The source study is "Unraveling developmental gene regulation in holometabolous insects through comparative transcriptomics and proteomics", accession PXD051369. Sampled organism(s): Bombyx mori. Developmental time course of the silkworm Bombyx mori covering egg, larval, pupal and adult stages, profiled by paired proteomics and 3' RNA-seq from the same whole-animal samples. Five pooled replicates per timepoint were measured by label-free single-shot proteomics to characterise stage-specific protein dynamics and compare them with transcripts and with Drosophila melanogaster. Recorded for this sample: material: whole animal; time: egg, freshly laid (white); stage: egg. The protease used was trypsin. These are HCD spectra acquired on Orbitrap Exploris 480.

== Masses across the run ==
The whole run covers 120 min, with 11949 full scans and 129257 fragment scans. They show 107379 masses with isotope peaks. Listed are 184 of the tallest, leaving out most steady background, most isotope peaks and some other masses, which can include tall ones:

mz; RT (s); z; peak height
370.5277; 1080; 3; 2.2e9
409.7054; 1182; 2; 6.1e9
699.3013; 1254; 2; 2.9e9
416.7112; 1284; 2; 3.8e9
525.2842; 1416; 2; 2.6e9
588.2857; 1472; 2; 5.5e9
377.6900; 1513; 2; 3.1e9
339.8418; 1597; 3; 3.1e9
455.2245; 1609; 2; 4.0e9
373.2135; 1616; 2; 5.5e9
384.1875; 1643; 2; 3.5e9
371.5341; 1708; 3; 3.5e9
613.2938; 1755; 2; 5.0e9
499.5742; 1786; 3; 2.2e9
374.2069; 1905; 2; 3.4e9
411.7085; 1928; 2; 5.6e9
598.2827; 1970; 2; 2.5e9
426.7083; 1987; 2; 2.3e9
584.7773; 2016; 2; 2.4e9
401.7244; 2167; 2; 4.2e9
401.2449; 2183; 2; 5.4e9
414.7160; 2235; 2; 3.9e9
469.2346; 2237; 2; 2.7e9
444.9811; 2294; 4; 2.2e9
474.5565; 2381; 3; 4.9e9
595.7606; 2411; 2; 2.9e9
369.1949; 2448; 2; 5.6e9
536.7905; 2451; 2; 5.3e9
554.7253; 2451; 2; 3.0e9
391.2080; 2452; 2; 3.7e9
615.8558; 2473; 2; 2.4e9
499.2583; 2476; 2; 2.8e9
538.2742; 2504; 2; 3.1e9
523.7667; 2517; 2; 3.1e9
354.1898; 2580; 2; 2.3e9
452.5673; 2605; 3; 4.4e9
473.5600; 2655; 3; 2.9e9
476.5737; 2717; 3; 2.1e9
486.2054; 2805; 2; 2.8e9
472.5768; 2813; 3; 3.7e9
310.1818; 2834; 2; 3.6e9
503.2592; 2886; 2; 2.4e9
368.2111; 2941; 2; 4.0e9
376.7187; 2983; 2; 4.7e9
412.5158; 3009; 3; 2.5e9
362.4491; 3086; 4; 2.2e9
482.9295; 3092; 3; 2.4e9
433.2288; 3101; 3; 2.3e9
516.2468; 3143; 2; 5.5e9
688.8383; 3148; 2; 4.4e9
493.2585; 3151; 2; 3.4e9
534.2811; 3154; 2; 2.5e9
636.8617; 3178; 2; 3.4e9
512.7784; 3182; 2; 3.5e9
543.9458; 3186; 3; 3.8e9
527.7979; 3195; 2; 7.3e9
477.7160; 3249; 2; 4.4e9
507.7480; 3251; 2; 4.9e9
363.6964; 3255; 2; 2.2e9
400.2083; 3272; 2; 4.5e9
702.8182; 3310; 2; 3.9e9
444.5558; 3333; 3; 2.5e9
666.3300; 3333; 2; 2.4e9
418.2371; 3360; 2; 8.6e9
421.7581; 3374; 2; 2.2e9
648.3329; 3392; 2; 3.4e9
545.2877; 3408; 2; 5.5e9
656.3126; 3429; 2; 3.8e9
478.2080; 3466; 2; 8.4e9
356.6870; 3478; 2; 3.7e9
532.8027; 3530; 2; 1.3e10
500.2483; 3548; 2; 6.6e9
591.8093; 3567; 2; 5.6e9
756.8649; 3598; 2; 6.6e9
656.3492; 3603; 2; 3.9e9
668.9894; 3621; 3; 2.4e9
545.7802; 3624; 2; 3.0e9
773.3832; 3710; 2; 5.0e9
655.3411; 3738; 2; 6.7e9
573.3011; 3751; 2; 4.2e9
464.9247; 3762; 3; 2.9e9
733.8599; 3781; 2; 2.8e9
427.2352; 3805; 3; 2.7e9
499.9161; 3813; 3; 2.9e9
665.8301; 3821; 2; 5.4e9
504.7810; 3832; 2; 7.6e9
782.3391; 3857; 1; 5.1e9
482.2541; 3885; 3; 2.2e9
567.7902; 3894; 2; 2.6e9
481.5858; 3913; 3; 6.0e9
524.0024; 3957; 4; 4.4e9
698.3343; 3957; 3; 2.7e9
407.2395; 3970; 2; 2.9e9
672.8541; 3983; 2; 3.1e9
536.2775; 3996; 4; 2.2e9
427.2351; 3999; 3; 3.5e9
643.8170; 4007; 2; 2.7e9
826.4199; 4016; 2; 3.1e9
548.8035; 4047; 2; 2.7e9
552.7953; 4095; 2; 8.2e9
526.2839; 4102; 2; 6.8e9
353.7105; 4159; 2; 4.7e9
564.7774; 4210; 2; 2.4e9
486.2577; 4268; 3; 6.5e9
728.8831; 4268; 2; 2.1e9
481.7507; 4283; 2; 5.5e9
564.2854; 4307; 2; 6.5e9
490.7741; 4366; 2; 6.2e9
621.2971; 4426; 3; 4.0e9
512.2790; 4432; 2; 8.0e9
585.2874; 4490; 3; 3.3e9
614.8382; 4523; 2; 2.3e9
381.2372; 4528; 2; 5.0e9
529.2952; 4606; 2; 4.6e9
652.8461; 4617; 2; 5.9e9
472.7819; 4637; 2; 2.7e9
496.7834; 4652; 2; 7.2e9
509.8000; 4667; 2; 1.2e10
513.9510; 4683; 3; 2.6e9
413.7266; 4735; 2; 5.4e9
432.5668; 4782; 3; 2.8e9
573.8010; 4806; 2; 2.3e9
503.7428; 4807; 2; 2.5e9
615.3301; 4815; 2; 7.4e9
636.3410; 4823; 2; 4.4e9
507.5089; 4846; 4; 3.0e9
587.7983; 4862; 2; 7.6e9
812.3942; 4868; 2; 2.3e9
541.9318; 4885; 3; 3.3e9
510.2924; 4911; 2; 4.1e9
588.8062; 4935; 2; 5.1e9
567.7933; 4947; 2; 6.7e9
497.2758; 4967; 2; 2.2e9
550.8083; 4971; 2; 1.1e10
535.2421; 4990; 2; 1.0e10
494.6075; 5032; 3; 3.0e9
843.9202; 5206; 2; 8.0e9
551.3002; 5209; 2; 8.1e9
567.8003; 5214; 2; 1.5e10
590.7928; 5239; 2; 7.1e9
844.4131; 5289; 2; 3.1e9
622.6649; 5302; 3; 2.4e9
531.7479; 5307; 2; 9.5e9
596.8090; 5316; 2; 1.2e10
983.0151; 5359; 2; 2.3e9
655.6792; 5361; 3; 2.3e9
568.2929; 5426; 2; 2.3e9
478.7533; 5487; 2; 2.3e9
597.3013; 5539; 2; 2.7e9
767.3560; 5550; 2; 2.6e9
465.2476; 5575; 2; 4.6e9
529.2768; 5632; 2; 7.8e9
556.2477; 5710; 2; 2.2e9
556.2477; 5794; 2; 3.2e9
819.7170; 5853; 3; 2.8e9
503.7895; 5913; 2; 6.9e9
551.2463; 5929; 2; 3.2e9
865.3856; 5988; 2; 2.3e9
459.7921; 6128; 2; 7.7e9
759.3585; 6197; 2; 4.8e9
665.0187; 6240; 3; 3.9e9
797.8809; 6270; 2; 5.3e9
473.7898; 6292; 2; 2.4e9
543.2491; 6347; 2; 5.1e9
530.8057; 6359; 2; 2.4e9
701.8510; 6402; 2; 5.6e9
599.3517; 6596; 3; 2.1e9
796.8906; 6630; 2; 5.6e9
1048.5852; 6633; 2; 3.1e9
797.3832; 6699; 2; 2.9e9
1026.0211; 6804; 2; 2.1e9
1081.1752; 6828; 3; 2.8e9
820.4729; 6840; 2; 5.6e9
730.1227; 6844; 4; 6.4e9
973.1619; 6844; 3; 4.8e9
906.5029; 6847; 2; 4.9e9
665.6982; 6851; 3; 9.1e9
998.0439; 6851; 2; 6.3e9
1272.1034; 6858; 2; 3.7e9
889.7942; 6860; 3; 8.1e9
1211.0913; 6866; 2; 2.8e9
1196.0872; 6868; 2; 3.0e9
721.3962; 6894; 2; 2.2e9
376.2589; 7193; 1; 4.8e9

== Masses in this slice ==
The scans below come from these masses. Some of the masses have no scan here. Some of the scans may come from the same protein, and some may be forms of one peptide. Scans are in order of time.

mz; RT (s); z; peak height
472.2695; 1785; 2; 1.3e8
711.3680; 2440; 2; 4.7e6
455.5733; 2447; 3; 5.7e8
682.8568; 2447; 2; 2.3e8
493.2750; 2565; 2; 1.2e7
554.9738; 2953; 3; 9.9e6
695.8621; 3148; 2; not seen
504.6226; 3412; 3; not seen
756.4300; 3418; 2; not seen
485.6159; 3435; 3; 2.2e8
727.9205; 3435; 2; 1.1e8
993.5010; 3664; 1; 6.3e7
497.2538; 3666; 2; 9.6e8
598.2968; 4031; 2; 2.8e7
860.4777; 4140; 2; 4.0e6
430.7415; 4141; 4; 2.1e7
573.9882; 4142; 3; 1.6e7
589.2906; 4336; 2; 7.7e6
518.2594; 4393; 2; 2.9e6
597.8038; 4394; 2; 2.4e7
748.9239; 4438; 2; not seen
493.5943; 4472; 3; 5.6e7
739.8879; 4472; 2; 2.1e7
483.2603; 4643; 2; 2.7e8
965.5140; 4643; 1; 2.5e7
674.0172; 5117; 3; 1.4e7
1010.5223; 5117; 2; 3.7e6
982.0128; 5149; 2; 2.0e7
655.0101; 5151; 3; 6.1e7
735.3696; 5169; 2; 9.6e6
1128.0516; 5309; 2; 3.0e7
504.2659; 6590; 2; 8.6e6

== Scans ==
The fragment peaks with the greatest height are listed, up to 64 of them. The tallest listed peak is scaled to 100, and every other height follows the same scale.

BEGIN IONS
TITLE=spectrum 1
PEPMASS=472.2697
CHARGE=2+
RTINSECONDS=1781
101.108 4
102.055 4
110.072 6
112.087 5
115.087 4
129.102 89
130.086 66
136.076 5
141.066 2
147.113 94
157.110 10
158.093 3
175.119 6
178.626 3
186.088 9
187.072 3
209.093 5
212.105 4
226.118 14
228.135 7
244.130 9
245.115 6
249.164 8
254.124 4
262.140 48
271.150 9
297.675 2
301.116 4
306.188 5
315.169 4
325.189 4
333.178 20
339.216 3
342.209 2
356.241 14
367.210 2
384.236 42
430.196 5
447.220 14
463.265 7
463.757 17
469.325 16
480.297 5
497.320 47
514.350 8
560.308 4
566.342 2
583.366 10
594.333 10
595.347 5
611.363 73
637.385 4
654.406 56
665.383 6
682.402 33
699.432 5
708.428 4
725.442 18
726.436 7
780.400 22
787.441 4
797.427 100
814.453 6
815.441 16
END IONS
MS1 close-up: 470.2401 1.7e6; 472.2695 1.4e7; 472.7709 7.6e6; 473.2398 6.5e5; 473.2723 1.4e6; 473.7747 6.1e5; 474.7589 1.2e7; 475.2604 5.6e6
Top hit: RNILNADK
Match probability: 99%
Source protein: Apolipophorin protein (I, G1UIS8)
Fragment ions:
imm. K: 101.108
imm. R-NH3: 112.087
y1-H2O: 129.102
y1-NH3: 130.086
y1: 147.113
int NA-CO: 158.093
int NA: 186.088
int AD: 187.072
int NI: 228.135
y2-H2O: 244.130
y2-NH3: 245.115
b4++: 249.164
b2-NH3: 254.124
y2: 262.140
b2: 271.150
b5-NH3++: 297.675
int NAD: 301.116
b5++: 306.188
y3-H2O: 315.169
y3: 333.178
a3: 356.241
b3-NH3: 367.210
b3: 384.236
y4-NH3: 430.196
y4: 447.220
precursor-H2O++: 463.265
precursor-NH3++: 463.757
a4: 469.325
b4-NH3: 480.297
b4: 497.320
y5: 560.308
a5: 583.366
b5-NH3: 594.333
b5: 611.363
a6: 654.406
b6: 682.402
b7-NH3: 780.400
b7: 797.427

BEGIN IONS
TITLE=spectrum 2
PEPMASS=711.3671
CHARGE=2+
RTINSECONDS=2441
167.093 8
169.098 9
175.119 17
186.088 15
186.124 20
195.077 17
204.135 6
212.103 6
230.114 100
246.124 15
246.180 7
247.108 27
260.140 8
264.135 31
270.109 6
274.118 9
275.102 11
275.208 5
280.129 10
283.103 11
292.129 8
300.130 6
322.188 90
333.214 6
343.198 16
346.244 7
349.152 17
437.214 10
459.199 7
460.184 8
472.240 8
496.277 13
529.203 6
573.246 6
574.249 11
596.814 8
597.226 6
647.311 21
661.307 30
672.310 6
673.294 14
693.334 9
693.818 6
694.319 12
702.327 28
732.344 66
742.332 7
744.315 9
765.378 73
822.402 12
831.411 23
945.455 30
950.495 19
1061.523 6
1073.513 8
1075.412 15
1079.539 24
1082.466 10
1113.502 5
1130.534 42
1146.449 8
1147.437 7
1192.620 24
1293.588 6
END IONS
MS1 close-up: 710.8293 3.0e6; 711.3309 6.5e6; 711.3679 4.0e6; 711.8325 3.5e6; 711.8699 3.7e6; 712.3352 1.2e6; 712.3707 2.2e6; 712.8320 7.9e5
Top hit: TQIEK[+57.0215]PGDYSVK
Match probability: 75%
Source protein: Apolipophorin protein (I, G1UIS8), if the peptide is right
Fragment ions:
b2-H2O: 212.103
b2: 230.114
y2: 246.180
int PGD: 270.109
y3: 333.214
b3: 343.198
b4: 472.240
y4: 496.277
y10++: 596.814
y7: 765.378
y8: 950.495
y9-H2O: 1061.523
y9: 1079.539
y10: 1192.620

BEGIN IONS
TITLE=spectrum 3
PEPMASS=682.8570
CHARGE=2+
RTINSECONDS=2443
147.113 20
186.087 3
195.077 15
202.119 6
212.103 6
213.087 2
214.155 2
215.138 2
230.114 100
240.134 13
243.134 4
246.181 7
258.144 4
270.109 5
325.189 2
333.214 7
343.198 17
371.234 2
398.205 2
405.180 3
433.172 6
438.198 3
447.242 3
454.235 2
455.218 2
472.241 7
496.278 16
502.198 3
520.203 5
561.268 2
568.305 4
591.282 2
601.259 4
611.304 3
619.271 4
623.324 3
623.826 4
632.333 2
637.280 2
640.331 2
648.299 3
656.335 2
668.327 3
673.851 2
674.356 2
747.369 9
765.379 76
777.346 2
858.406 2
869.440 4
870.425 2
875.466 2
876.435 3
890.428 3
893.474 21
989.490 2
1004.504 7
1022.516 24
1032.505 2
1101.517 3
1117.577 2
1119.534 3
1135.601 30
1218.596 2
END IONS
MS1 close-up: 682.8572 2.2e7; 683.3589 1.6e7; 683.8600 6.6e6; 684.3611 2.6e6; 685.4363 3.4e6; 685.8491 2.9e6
Top hit: TQIEKPGDYSVK
Match probability: 99%
Source protein: Apolipophorin protein (I, G1UIS8)
Fragment ions:
y1: 147.113
a2: 202.119
b2-H2O: 212.103
b2-NH3: 213.087
int IE-CO: 215.138
b2: 230.114
int EK-H2O: 240.134
int IE: 243.134
y2: 246.181
int EK: 258.144
int PGD: 270.109
b3-H2O: 325.189
y3: 333.214
b3: 343.198
int KPGD: 398.205
int PGDY: 433.172
y8++: 447.242
b4-H2O: 454.235
b4-NH3: 455.218
b4: 472.241
y4: 496.278
int PGDYS: 520.203
y10++: 568.305
y5: 611.304
int PGDYSV: 619.271
y11-H2O++: 623.324
y11-NH3++: 623.826
y11++: 632.333
y6: 668.327
precursor-H2O++: 673.851
precursor-H2O++ isotope: 674.356
y7-H2O: 747.369
y7: 765.379
b8: 869.440
y8-H2O: 875.466
y8: 893.474
y9-H2O: 1004.504
y9: 1022.516
b9: 1032.505
b10-H2O: 1101.517
b10: 1119.534
y10: 1135.601
b11: 1218.596

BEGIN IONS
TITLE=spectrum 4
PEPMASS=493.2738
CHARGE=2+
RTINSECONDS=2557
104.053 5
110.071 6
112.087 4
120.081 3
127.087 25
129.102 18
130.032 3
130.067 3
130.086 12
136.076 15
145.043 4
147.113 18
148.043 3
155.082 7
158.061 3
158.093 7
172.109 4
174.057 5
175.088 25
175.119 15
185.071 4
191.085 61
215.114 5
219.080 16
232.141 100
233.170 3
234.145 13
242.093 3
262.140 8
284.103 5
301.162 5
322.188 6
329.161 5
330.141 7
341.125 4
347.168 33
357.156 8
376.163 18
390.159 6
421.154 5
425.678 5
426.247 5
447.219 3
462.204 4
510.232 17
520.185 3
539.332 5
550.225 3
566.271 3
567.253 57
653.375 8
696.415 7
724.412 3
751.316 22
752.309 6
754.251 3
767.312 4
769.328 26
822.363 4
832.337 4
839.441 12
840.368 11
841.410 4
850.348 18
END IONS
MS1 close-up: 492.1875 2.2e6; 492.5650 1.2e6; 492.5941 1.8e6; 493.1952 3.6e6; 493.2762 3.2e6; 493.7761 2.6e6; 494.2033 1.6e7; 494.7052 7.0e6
Top hit: [+42.0106]-RNILNADK
Match probability: 30%
Source protein: Apolipophorin protein (I, G1UIS8), if the peptide is right
Fragment ions:
imm. R-NH3: 112.087
y1-H2O: 129.102
y1-NH3: 130.086
y1: 147.113
y2: 262.140
b3: 426.247
y4: 447.219
b4: 539.332
b5: 653.375
a6: 696.415
b6: 724.412
b7: 839.441

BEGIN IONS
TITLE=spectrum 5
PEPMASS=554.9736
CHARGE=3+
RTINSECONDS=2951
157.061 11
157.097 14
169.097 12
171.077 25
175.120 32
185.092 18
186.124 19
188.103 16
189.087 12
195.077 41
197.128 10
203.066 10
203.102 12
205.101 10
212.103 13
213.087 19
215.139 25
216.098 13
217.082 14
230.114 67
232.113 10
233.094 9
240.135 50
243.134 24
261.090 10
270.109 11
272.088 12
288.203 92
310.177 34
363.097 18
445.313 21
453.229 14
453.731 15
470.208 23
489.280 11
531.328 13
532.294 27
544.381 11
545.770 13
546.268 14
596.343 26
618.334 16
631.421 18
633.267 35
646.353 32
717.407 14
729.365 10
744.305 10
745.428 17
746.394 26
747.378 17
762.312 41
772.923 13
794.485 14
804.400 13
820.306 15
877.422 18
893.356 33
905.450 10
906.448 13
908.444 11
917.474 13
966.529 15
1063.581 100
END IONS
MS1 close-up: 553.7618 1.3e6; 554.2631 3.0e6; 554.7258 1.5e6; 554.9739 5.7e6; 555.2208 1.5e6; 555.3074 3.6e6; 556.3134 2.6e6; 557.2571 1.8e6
Relative to scan 3, this peptide measures about 298.20 Da heavier. Shared peaks include that scan's b2. Moved by the same mass: that scan's y1 to 445.313 (y3 here), y2 to 544.381 (y4 here), y3 to 631.421 (y5 here), y4 to 794.485 (y6 here), y6 to 966.529 (y8 here).
Top hit: TQIEKPGDYSVK[+57.0215]IK
Match probability: 65%
Other candidates: TQIEKPGDYSVKIK[+57.0215] 10%
The doubt is over which residue is modified.
Source protein: Apolipophorin protein (I, G1UIS8), if the peptide is right
Fragment ions (top candidate):
b2-H2O: 212.103
b2-NH3: 213.087
b2: 230.114
int PGD: 270.109
y3: 445.313
y9++: 532.294
y4: 544.381
y10++: 596.343
y5: 631.421
y12++: 717.407
y13-NH3++: 772.923
y6: 794.485
y8: 966.529
y9: 1063.581

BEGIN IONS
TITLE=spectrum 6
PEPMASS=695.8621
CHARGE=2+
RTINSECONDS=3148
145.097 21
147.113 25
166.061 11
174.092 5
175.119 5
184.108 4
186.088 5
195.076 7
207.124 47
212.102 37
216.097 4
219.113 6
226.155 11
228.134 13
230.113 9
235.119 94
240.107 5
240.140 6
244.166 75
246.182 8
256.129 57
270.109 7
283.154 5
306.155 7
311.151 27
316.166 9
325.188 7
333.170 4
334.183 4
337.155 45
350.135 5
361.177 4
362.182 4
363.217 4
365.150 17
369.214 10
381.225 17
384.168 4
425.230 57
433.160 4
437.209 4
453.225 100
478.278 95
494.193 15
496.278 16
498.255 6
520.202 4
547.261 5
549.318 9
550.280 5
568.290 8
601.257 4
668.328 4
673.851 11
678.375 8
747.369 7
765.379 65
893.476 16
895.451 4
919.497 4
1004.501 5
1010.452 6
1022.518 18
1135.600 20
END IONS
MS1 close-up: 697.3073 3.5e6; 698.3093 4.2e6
Relative to scan 3, this peptide measures about 26.01 Da heavier. Shared peaks include that scan's y1, y2, y4, y6, y7, y8, y9 and y10. Moved by the same mass: scan 3's b2 to 256.129, b3 to 369.214, b4 to 498.255, b8 to 895.451.
Top hit: [+26.0157]-TQIEKPGDYSVK
Match probability: 90%
Source protein: Apolipophorin protein (I, G1UIS8)
Fragment ions:
y1: 147.113
a2: 228.134
y2: 246.182
b2: 256.129
int PGD: 270.109
b3: 369.214
y4: 496.278
b4: 498.255
int PGDYS: 520.202
y6: 668.328
y7-H2O: 747.369
y7: 765.379
y8: 893.476
b8: 895.451
y9-H2O: 1004.501
y9: 1022.518
y10: 1135.600

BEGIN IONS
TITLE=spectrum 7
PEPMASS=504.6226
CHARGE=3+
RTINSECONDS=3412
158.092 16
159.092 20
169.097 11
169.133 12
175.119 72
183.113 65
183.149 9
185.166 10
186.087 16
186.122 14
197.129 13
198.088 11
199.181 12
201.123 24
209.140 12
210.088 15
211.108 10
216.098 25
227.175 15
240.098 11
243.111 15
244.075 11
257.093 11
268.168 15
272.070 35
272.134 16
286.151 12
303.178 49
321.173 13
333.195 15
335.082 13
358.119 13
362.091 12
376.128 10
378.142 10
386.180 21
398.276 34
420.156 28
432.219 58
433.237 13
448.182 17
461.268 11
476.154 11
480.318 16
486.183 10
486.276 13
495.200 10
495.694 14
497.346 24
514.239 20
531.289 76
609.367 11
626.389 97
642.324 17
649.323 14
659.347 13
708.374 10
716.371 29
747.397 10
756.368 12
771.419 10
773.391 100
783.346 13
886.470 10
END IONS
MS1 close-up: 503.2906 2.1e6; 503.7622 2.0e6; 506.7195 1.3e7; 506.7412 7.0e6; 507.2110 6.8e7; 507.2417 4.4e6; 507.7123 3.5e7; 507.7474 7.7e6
Top hit: [+57.0215]-KVIVEIGGQVEQR
Match probability: 80%
Other candidates: K[+57.0215]VIVEIGGQVEQR 5%
The doubt is over which residue is modified.
Source protein: Apolipophorin protein (I, G1UIS8)
Fragment ions (top candidate):
y1-NH3: 158.092
y1: 175.119
int GQ: 186.087
b1: 186.122
int GGQ: 243.111
b2-NH3: 268.168
y2-NH3: 286.151
y2: 303.178
y5-H2O++: 321.173
b3: 398.276
y3: 432.219
b4-NH3: 480.318
b4: 497.346
y4: 531.289
b5-NH3: 609.367
b5: 626.389
y5-NH3: 642.324
y5: 659.347
y6: 716.371
y7-NH3: 756.368
y7: 773.391
y8: 886.470

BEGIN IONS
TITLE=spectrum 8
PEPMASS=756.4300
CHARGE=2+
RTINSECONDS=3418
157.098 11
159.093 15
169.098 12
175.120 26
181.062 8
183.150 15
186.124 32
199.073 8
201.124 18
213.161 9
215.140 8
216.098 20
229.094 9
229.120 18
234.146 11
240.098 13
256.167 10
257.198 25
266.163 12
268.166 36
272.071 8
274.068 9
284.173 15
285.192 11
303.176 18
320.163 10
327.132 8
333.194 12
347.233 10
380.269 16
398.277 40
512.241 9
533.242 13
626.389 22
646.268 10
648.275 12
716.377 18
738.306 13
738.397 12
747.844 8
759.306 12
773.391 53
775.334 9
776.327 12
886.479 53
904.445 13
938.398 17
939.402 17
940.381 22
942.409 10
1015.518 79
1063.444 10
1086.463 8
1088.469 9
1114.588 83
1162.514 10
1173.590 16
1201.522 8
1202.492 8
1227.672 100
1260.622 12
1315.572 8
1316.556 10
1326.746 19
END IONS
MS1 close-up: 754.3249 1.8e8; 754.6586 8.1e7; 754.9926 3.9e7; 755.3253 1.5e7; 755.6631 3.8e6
Top hit: K[+57.0215]VIVEIGGQVEQR
Match probability: 70%
Other candidates: [+57.0215]-KVIVEIGGQVEQR 20%
The doubt is over which residue is modified.
Source protein: Apolipophorin protein (I, G1UIS8)
Fragment ions (top candidate):
y1: 175.120
int VE-CO: 201.124
int VI: 213.161
int VE: 229.120
a2: 257.198
b2-NH3: 268.166
b2: 285.192
y2: 303.176
b3-H2O: 380.269
b3: 398.277
b5: 626.389
y6: 716.377
y7: 773.391
y8: 886.479
y9: 1015.518
y10: 1114.588
y11: 1227.672
y12: 1326.746

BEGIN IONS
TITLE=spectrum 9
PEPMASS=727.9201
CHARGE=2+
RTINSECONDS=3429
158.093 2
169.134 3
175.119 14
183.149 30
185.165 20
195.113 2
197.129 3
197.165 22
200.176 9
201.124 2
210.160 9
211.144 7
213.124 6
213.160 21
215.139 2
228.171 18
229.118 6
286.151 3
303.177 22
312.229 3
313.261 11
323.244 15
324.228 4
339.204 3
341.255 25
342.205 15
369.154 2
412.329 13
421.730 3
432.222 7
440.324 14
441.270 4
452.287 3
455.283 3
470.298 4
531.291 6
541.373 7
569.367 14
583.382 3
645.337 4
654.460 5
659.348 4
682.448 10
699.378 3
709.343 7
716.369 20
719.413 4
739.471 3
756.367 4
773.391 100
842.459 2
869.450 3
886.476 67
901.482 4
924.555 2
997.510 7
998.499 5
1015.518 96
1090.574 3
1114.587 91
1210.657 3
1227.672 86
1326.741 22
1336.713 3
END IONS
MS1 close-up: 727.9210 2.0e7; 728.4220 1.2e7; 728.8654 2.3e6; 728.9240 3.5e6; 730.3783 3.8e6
Top hit: KVIVEIGGQVEQR
Match probability: 99%
Source protein: Apolipophorin protein (I, G1UIS8)
Fragment ions:
y1-NH3: 158.093
y1: 175.119
int VI-CO: 185.165
a2: 200.176
int VE-CO: 201.124
b2-H2O: 210.160
b2-NH3: 211.144
int VI: 213.160
b2: 228.171
int VE: 229.118
y2-NH3: 286.151
y2: 303.177
int VIV: 312.229
a3: 313.261
b3-H2O: 323.244
b3-NH3: 324.228
b3: 341.255
int IVE: 342.205
a4: 412.329
y3: 432.222
b4: 440.324
int VIVE: 441.270
y4: 531.291
a5: 541.373
b5: 569.367
a6: 654.460
y5: 659.348
b6: 682.448
y6: 716.369
precursor-NH3++: 719.413
b7: 739.471
y7-NH3: 756.367
y7: 773.391
y8-NH3: 869.450
y8: 886.476
b9: 924.555
y9-H2O: 997.510
y9-NH3: 998.499
y9: 1015.518
y10: 1114.587
y11: 1227.672
y12: 1326.741

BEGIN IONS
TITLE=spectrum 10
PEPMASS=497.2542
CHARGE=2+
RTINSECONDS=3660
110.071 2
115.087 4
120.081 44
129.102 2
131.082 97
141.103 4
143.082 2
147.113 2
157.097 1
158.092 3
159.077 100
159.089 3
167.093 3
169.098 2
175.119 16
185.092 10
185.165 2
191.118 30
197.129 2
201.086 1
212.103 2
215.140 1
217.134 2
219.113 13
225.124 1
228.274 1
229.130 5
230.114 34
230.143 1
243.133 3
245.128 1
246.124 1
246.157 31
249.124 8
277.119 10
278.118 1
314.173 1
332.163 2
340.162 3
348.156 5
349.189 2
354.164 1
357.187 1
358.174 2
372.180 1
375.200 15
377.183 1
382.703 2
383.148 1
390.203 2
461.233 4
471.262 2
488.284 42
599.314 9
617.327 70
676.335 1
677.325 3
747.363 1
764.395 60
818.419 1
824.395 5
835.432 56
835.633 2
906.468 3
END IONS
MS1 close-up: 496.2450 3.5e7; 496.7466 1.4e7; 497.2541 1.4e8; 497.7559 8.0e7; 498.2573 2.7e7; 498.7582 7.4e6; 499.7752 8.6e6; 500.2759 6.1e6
Top hit: SAAFELEAR
Match probability: 99%
Source protein: Apolipophorin protein (I, G1UIS8)
Fragment ions:
int AA-CO: 115.087
imm. F: 120.081
a2: 131.082
int AA: 143.082
y1-NH3: 158.092
b2: 159.077
y1: 175.119
int AF-CO: 191.118
int EA: 201.086
b3-H2O: 212.103
int EL-CO: 215.140
int AF: 219.113
int EL-H2O: 225.124
y2-NH3: 229.130
b3: 230.114
int EL: 243.133
y2: 246.157
int FE-CO: 249.124
int FE: 277.119
int LEA: 314.173
int AFE: 348.156
a4: 349.189
int ELE-H2O: 354.164
y3-H2O: 357.187
y3-NH3: 358.174
int ELE: 372.180
y3: 375.200
b4: 377.183
y6++: 382.703
int FEL: 390.203
y4: 488.284
y5-H2O: 599.314
y5: 617.327
y6-NH3: 747.363
y6: 764.395
y7: 835.432
y8: 906.468

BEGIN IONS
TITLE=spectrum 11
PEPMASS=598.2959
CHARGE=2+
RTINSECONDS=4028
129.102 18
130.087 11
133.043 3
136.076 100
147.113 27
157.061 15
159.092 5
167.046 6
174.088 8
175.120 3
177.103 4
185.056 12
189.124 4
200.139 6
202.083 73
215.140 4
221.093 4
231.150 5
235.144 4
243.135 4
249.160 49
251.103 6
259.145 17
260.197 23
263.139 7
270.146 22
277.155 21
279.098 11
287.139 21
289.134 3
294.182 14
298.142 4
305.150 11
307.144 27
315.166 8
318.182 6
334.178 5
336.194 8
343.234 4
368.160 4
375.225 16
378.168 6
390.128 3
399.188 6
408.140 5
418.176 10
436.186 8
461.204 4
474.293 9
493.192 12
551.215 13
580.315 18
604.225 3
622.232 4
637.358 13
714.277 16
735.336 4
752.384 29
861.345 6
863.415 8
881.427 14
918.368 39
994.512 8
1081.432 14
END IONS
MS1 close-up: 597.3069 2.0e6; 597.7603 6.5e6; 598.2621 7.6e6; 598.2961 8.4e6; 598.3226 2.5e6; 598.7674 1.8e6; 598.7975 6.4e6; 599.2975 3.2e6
Top hit: SNLEN[+0.9840]YVDIK
Match probability: 99%
Source protein: Apolipophorin protein (I, G1UIS8)
Fragment ions:
y1-H2O: 129.102
y1-NH3: 130.087
imm. Y: 136.076
y1: 147.113
a2: 174.088
b2-NH3: 185.056
b2: 202.083
int LE-CO: 215.140
int YV-CO: 235.144
int LE: 243.135
int N[+0.9840]Y-CO: 251.103
y2: 260.197
int YV: 263.139
int N[+0.9840]Y: 279.098
b3-NH3: 298.142
b3: 315.166
y3: 375.225
int N[+0.9840]YV: 378.168
int EN[+0.9840]Y-H2O: 390.128
int EN[+0.9840]Y: 408.140
y4: 474.293
int N[+0.9840]YVD: 493.192
y5: 637.358
y6: 752.384
y7-H2O: 863.415
y7: 881.427
y8: 994.512

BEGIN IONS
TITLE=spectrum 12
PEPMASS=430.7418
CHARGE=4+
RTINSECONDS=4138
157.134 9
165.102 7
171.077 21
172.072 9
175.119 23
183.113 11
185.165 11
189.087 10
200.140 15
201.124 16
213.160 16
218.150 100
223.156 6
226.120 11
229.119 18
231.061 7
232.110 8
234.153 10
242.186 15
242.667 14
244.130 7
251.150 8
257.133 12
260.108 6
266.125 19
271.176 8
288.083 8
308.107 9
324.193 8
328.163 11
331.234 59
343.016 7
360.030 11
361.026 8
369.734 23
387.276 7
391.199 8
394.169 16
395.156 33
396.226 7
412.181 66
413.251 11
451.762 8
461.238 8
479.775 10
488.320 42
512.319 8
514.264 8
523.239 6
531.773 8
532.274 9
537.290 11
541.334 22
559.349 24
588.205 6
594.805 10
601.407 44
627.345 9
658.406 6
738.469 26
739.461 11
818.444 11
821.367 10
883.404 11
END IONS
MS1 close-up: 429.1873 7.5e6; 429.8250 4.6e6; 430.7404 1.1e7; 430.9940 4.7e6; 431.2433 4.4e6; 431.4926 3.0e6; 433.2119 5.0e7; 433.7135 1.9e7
Top hit: IKGNVDKFC[+57.0215]VEVLAK
Match probability: 99%
Source protein: Apolipophorin protein (I, G1UIS8)
Fragment ions:
y2-H2O: 200.140
y2-NH3: 201.124
y2: 218.150
b2: 242.186
y3: 331.234
int DKF: 391.199
b4-NH3: 396.226
b4: 413.251
b8++: 451.762
b5: 512.319
b9++: 531.773
b9++ isotope: 532.274
y5-H2O: 541.334
y5: 559.349
b6: 627.345
y7: 818.444

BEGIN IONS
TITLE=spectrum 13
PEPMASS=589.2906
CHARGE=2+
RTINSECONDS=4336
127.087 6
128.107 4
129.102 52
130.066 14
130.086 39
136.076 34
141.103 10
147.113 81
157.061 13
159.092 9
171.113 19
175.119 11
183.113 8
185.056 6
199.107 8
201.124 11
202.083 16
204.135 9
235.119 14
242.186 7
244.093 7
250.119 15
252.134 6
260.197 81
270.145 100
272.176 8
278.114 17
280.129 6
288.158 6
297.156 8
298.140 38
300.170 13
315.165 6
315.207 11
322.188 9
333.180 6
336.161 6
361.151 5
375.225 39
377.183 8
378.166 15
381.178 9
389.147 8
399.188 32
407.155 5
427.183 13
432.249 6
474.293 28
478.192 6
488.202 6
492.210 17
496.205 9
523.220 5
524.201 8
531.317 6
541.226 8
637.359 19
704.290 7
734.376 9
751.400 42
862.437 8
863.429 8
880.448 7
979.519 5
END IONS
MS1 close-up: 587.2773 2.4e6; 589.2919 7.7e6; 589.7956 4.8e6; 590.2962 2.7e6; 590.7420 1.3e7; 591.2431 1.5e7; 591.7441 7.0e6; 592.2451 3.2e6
Top hit: unidentified

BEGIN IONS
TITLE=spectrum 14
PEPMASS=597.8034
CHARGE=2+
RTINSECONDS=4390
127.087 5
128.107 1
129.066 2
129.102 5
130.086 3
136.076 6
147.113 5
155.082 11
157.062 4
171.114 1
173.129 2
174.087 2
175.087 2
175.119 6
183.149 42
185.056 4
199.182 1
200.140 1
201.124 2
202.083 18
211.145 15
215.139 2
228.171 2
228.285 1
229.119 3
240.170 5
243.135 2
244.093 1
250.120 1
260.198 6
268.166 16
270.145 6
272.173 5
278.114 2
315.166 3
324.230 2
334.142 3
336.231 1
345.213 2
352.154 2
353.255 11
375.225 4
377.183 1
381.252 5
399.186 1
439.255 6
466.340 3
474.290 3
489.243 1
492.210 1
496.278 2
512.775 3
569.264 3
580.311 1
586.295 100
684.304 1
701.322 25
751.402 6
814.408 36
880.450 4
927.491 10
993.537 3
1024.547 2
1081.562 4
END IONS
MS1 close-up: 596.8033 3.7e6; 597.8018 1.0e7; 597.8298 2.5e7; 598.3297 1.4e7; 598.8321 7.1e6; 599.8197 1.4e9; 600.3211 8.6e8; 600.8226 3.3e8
Against scan 11, this peptide measures about 0.98 Da lighter. Recurring here: scan 11's b2, b3, y1, y2, y3 and y4. Shifted by that mass: that scan's y6 to 751.402, y7 to 880.450, y8 to 993.537.
Top hit: SNLENYVDIK
Match probability: 99%
Source protein: Apolipophorin protein (I, G1UIS8)
Fragment ions:
y1-H2O: 129.102
y1-NH3: 130.086
imm. Y: 136.076
y1: 147.113
a2: 174.087
b2-NH3: 185.056
b2: 202.083
y2: 260.198
b3: 315.166
y3: 375.225
y4: 474.290
y6: 751.402
y7: 880.450
y8: 993.537

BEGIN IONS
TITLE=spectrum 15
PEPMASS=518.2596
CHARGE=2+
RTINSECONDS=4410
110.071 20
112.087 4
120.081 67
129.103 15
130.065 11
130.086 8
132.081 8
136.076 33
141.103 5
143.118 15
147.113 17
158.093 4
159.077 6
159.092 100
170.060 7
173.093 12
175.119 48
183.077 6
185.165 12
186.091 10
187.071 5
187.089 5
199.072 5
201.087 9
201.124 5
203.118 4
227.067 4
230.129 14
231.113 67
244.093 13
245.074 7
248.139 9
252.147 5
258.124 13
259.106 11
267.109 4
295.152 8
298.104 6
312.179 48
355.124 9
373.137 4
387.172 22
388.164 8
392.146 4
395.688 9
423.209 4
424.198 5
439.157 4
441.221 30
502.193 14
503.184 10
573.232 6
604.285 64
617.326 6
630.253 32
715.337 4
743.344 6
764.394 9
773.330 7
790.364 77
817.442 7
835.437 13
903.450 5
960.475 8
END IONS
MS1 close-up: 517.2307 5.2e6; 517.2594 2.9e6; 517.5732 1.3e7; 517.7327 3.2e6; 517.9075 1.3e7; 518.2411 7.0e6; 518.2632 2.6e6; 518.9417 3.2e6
Against scan 10, this peptide measures about 42.01 Da heavier. Recurring here: that scan's y1, y5, y6 and y7. Moved by the same mass: scan 10's b2 to 201.087.
Top hit: [+42.0106]-SAAFELEAR
Match probability: 80%
Source protein: Apolipophorin protein (I, G1UIS8), if the peptide is right
Fragment ions:
imm. R-NH3: 112.087
imm. F: 120.081
y1-NH3: 158.093
a2: 173.093
y1: 175.119
b2-H2O: 183.077
b2: 201.087
y5: 617.326
y6: 764.394
b7: 790.364
y7: 835.437

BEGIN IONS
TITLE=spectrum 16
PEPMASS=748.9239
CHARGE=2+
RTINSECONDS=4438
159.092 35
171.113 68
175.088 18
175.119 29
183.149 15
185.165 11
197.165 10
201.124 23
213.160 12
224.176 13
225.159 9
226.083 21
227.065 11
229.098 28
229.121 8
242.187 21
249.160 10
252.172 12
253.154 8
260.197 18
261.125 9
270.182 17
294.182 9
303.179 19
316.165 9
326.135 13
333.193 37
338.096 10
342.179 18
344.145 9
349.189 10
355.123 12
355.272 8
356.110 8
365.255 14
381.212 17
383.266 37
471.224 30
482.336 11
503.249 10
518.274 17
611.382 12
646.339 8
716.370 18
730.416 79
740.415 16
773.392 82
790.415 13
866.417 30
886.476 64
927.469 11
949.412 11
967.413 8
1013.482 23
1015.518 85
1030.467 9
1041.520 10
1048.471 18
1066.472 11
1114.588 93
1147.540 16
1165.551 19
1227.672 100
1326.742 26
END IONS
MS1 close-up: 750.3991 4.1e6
Relative to scan 9, this peptide measures about 42.01 Da heavier. The peaks in common include scan 9's y2, y6, y7, y8, y9, y10, y11 and y12. Shifted by that mass: that scan's b2 to 270.182, b3 to 383.266, b4 to 482.336, b5 to 611.382.
Top hit: [+42.0106]-KVIVEIGGQVEQR
Match probability: 85%
Source protein: Apolipophorin protein (I, G1UIS8)
Fragment ions:
b1: 171.113
y1: 175.119
int VI-CO: 185.165
int VE-CO: 201.124
int VI: 213.160
int VE: 229.121
a2: 242.187
b2-H2O: 252.172
b2-NH3: 253.154
b2: 270.182
y2: 303.179
int GGQV: 342.179
a3: 355.272
b3-H2O: 365.255
b3: 383.266
b4: 482.336
b5: 611.382
y6: 716.370
precursor-NH3++: 740.415
y7: 773.392
y8: 886.476
y9: 1015.518
y10: 1114.588
y11: 1227.672
y12: 1326.742

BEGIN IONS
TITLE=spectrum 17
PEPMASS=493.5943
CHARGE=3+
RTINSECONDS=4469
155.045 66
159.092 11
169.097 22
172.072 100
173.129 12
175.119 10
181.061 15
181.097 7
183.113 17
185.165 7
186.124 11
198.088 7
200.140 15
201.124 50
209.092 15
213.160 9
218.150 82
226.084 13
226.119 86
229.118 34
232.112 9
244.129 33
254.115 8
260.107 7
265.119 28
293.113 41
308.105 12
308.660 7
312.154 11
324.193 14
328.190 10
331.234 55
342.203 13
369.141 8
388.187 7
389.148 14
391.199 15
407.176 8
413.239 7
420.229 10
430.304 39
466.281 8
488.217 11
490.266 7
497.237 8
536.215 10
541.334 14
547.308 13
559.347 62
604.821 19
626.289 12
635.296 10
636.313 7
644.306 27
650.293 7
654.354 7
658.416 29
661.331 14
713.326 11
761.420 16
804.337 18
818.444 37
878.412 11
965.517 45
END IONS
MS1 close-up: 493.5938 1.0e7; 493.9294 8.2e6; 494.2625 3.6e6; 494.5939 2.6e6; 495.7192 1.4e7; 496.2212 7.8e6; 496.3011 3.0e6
Relative to scan 12, the neutral mass is about 241.18 Da lighter. Recurring here: scan 12's y2, y3, y5 and y7. Moved by the same mass: that scan's b4 to 172.072 (b2 here).
Top hit: GNVDKFC[+57.0215]VEVLAK
Match probability: 99%
Source protein: Apolipophorin protein (I, G1UIS8)
Fragment ions:
b2-NH3: 155.045
b2: 172.072
int VL-CO: 185.165
y2-H2O: 200.140
y2-NH3: 201.124
int VL: 213.160
y2: 218.150
int VE: 229.118
int C[+57.0215]V-CO: 232.112
int DK: 244.129
b3-NH3: 254.115
int C[+57.0215]V: 260.107
int FC[+57.0215]: 308.105
int EVL-H2O: 324.193
int VEV: 328.190
y3: 331.234
int EVL: 342.203
b4-NH3: 369.141
int C[+57.0215]VE: 389.148
int DKF: 391.199
int FC[+57.0215]V: 407.176
int EVLA: 413.239
y4: 430.304
int C[+57.0215]VEV: 488.217
int VDKF: 490.266
b5-NH3: 497.237
int FC[+57.0215]VE: 536.215
y5-H2O: 541.334
y9++: 547.308
y5: 559.347
y10++: 604.821
b6-NH3: 644.306
y11++: 654.354
y6: 658.416
b6: 661.331
b7-NH3: 804.337
y7: 818.444
y8: 965.517

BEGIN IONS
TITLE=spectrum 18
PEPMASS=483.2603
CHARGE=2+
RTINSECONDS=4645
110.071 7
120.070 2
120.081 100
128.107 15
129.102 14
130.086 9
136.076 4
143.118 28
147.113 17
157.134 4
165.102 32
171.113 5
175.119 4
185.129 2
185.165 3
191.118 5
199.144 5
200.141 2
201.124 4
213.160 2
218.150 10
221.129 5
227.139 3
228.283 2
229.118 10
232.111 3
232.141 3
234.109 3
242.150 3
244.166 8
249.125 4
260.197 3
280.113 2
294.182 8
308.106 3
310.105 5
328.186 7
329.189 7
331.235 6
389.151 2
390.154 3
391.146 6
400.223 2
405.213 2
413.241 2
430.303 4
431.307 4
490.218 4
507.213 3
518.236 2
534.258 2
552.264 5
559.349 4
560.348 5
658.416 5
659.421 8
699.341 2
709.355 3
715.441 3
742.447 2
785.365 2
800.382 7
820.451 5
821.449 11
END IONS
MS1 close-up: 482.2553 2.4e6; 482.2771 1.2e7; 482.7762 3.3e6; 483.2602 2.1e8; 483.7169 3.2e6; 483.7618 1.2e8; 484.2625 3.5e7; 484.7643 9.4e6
Relative to scan 17, this peptide measures about 513.26 Da lighter. Recurring here: that scan's y2, y3, y4, y5 and y6.
Top hit: FC[+57.0215]VEVLAK
Match probability: 99%
Source protein: Apolipophorin protein (I, G1UIS8)
Fragment ions:
imm. F: 120.081
y1-H2O: 129.102
y1-NH3: 130.086
y1: 147.113
y2-H2O: 200.141
y2-NH3: 201.124
y2: 218.150
a2: 280.113
b2: 308.106
int VEV: 328.186
y3: 331.235
int C[+57.0215]VE: 389.151
int EVLA: 413.241
y4: 430.303
y5: 559.349
y6: 658.416

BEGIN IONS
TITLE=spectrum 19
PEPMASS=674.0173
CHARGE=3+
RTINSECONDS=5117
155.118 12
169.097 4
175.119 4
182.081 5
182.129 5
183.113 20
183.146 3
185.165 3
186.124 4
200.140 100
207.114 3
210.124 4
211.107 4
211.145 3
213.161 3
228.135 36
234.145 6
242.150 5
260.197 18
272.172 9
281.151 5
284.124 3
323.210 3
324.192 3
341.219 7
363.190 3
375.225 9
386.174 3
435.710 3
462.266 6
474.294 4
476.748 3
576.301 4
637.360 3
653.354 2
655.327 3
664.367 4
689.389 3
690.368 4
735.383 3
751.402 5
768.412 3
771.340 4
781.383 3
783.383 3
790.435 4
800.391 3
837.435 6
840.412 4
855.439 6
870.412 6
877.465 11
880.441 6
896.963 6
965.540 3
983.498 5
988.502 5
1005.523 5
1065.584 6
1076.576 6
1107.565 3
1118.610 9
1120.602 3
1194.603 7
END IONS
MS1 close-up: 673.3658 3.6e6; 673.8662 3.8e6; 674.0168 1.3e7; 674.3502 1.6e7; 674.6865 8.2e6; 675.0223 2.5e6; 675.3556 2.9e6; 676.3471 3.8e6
Against scan 14, the neutral mass is about 825.44 Da heavier. The peaks in common include scan 14's y2, y3, y4, y6 and y7.
Top hit: NILNADK[+57.0215]SNLENYVDIK
Match probability: 90%
Source protein: Apolipophorin protein (I, G1UIS8)
Fragment ions:
a2: 200.140
b2-H2O: 210.124
b2-NH3: 211.107
b2: 228.135
y2: 260.197
b3-H2O: 323.210
b3-NH3: 324.192
b3: 341.219
y3: 375.225
y4: 474.294
y5: 637.360
y11++: 690.368
y6: 751.402
y13++: 783.383
y14++: 840.412
y7: 880.441
y15++: 896.963
y9: 1107.565
y10: 1194.603

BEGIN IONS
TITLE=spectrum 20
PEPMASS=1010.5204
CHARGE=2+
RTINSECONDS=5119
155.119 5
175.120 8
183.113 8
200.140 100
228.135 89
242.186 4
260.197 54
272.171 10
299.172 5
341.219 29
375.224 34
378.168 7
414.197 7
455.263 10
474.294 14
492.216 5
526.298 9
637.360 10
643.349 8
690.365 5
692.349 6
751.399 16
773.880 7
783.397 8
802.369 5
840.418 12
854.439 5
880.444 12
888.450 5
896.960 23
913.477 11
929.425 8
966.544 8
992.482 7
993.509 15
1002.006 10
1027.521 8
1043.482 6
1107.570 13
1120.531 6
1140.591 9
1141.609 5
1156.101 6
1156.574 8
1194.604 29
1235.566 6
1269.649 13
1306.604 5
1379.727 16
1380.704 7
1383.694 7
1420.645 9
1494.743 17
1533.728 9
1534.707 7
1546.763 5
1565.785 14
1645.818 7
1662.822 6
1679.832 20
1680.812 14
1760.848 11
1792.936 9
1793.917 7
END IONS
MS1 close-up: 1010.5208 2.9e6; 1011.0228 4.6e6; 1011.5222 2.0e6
The same neutral mass as scan 19, at another charge and at about the same time. Recurring here: that scan's y6, y7, y9, y10, y11++, y13++, y14++ and y15++.
Top hit: NILNADK[+57.0215]SNLENYVDIK
Match probability: 90%
Source protein: Apolipophorin protein (I, G1UIS8)
Fragment ions:
a2: 200.140
b2: 228.135
y2-H2O: 242.186
y2: 260.197
int LNA: 299.172
b3: 341.219
y3: 375.224
int YVD: 378.168
int LNAD: 414.197
b4: 455.263
y4: 474.294
b5: 526.298
y5: 637.360
y11++: 690.365
b12++: 692.349
y6: 751.399
b13++: 773.880
y13++: 783.397
y14++: 840.418
y7: 880.444
y15-NH3++: 888.450
y15++: 896.960
b8: 913.477
precursor-NH3++: 1002.006
b9: 1027.521
y9: 1107.570
y10: 1194.604
b11: 1269.649
y11: 1379.727
b12: 1383.694
y12: 1494.743
b13: 1546.763
y13: 1565.785
b14: 1645.818
y14: 1679.832
b15: 1760.848

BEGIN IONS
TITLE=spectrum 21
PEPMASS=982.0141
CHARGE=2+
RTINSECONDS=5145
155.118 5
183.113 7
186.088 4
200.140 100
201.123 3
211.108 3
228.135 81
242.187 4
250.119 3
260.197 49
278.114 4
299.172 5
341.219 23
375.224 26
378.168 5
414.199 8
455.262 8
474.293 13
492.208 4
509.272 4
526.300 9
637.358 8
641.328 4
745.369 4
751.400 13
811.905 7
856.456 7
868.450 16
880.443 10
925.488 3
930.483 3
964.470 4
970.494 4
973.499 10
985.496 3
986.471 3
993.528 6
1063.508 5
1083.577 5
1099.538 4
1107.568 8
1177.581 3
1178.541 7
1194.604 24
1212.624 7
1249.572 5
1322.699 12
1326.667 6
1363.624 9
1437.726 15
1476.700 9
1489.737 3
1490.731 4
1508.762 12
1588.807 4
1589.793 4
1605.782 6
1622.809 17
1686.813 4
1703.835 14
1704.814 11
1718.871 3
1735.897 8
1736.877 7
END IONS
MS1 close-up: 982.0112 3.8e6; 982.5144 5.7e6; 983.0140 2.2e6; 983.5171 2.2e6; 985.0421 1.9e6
Compared with scan 20, this peptide measures about 57.01 Da lighter. Shared peaks include that scan's y2, y3, y4, y5, y6, y7, y9 and y10. Shifted by that mass: scan 20's b8 to 856.456, b9 to 970.494, b11 to 1212.624, b12 to 1326.667, b13 to 1489.737.
Top hit: NILNADKSNLENYVDIK
Match probability: 99%
Source protein: Apolipophorin protein (I, G1UIS8)
Fragment ions:
int NA: 186.088
a2: 200.140
b2-NH3: 211.108
b2: 228.135
y2-H2O: 242.187
int NY-CO: 250.119
y2: 260.197
int NY: 278.114
int LNA: 299.172
b3: 341.219
y3: 375.224
int YVD: 378.168
int LNAD: 414.199
b4: 455.262
y4: 474.293
int NYVD: 492.208
b5-NH3: 509.272
b5: 526.300
y5: 637.358
b6: 641.328
b13++: 745.369
y6: 751.400
y14++: 811.905
b8: 856.456
y15++: 868.450
y7: 880.443
b9: 970.494
precursor-NH3++: 973.499
y8: 993.528
b10: 1083.577
y9: 1107.568
y10-NH3: 1177.581
y10: 1194.604
b11: 1212.624
y11: 1322.699
b12: 1326.667
y12: 1437.726
b13: 1489.737
b13 isotope: 1490.731
y13: 1508.762
b14: 1588.807
y14-NH3: 1605.782
y14: 1622.809
b15-NH3: 1686.813
b15: 1703.835
y15-NH3: 1718.871
y15: 1735.897

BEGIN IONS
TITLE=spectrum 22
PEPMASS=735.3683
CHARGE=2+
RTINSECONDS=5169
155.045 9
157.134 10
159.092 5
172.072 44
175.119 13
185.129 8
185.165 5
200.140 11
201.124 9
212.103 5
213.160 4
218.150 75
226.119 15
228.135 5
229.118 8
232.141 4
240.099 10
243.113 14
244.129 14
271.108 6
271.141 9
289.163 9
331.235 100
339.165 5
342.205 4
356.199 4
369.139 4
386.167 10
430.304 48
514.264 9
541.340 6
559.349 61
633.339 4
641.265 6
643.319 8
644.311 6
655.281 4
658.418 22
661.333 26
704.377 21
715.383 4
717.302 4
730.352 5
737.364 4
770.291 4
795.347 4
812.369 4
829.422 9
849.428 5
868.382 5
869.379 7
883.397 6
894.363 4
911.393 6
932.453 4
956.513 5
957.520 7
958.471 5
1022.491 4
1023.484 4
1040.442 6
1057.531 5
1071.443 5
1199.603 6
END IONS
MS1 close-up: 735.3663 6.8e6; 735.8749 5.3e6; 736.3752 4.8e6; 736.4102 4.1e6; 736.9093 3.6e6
Compared with scan 17, the neutral mass is about 9.04 Da lighter. Recurring here: that scan's b2, b6, y2, y3, y4, y5 and y6.
Top hit: GNVDKFC[+47.9847]VEVLAK
Match probability: 90%
Source protein: Apolipophorin protein (I, G1UIS8)
Fragment ions:
b2-NH3: 155.045
int LA-CO: 157.134
b2: 172.072
int LA: 185.129
int VL-CO: 185.165
y2-H2O: 200.140
y2-NH3: 201.124
int VL: 213.160
y2: 218.150
int VE: 229.118
int DK: 244.129
b3: 271.141
y3: 331.235
int EVL: 342.205
b4-NH3: 369.139
b4: 386.167
y4: 430.304
b5: 514.264
y5-H2O: 541.340
y5: 559.349
a6: 633.339
b6-H2O: 643.319
b6-NH3: 644.311
y6: 658.418
b6: 661.333
a8: 883.397
b8-NH3: 894.363
b8: 911.393
b9: 1040.442
y10: 1199.603

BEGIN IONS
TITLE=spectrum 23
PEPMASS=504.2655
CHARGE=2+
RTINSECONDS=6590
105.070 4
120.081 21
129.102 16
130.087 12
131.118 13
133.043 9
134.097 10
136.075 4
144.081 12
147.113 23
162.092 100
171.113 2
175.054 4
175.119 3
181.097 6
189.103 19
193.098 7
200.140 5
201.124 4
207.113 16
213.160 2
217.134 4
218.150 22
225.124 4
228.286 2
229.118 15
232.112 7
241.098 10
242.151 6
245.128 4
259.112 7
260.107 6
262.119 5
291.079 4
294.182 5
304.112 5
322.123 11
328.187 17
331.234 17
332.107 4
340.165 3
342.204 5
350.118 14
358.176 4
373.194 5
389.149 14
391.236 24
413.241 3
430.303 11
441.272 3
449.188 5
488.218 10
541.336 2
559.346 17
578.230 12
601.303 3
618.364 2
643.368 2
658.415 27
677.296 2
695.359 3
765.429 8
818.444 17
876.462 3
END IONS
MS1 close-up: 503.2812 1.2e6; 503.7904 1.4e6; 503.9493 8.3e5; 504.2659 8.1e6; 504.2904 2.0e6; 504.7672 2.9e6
Relative to scan 18, this peptide measures about 42.01 Da heavier. Recurring here: that scan's y1, y2, y3, y4, y5 and y6. Shifted by that mass: scan 18's b2 to 350.118.
Top hit: [+42.0106]-FC[+57.0215]VEVLAK
Match probability: 90%
Source protein: Apolipophorin protein (I, G1UIS8)
Fragment ions:
imm. F: 120.081
y1-H2O: 129.102
y1-NH3: 130.087
imm. C(cam): 133.043
y1: 147.113
a1: 162.092
y2-H2O: 200.140
y2-NH3: 201.124
int VL: 213.160
y2: 218.150
int VE: 229.118
int C[+57.0215]V-CO: 232.112
int C[+57.0215]V: 260.107
a2: 322.123
int VEV: 328.187
y3: 331.234
b2-H2O: 332.107
int EVL: 342.204
b2: 350.118
int C[+57.0215]VE: 389.149
int EVLA: 413.241
y4: 430.303
int VEVL: 441.272
b3: 449.188
int C[+57.0215]VEV: 488.218
y5-H2O: 541.336
y5: 559.346
b4: 578.230
y6: 658.415
b5: 677.296
y7: 818.444

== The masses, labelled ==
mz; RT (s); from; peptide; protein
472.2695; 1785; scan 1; RNILNADK; I
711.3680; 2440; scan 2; TQIEK[+57.0215]PGDYSVK (uncertain); I, if the peptide is right
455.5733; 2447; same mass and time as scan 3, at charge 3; TQIEKPGDYSVK; I
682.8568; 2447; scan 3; TQIEKPGDYSVK; I
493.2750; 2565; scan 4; [+42.0106]-RNILNADK (only a guess); I, if the peptide is right
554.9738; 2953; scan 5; TQIEKPGDYSVK[+57.0215]IK (uncertain); I, if the peptide is right
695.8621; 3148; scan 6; [+26.0157]-TQIEKPGDYSVK; I
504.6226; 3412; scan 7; [+57.0215]-KVIVEIGGQVEQR (site uncertain); I
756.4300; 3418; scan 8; K[+57.0215]VIVEIGGQVEQR (site uncertain); I
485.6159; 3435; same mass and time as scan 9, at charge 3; KVIVEIGGQVEQR; I
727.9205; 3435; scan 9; KVIVEIGGQVEQR; I
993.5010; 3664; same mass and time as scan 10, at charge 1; SAAFELEAR; I
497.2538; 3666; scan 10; SAAFELEAR; I
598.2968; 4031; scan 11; SNLEN[+0.9840]YVDIK; I
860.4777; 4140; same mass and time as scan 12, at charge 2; IKGNVDKFC[+57.0215]VEVLAK; I
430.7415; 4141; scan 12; IKGNVDKFC[+57.0215]VEVLAK; I
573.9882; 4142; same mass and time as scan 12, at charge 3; IKGNVDKFC[+57.0215]VEVLAK; I
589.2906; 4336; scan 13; unassigned; -
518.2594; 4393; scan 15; [+42.0106]-SAAFELEAR (uncertain); I, if the peptide is right
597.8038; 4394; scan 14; SNLENYVDIK; I
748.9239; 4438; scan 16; [+42.0106]-KVIVEIGGQVEQR; I
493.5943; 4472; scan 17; GNVDKFC[+57.0215]VEVLAK; I
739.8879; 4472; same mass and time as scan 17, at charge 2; GNVDKFC[+57.0215]VEVLAK; I
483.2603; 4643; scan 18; FC[+57.0215]VEVLAK; I
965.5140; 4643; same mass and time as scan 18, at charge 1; FC[+57.0215]VEVLAK; I
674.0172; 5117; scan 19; NILNADK[+57.0215]SNLENYVDIK; I
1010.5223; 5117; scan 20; NILNADK[+57.0215]SNLENYVDIK; I
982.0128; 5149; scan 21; NILNADKSNLENYVDIK; I
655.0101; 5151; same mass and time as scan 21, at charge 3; NILNADKSNLENYVDIK; I
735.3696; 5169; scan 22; GNVDKFC[+47.9847]VEVLAK; I
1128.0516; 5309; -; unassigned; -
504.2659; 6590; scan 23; [+42.0106]-FC[+57.0215]VEVLAK; I

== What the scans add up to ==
- Scans 1, 3, 6, 7, 8, 9, 10, 11, 12, 14, 16, 17, 18, 19, 20, 21, 22 and 23: 9 peptides of Apolipophorin protein (I, G1UIS8). These scans cover residues 1274-1340 of its 3317 residues. Scans 2, 4, 5 and 15 may belong here too.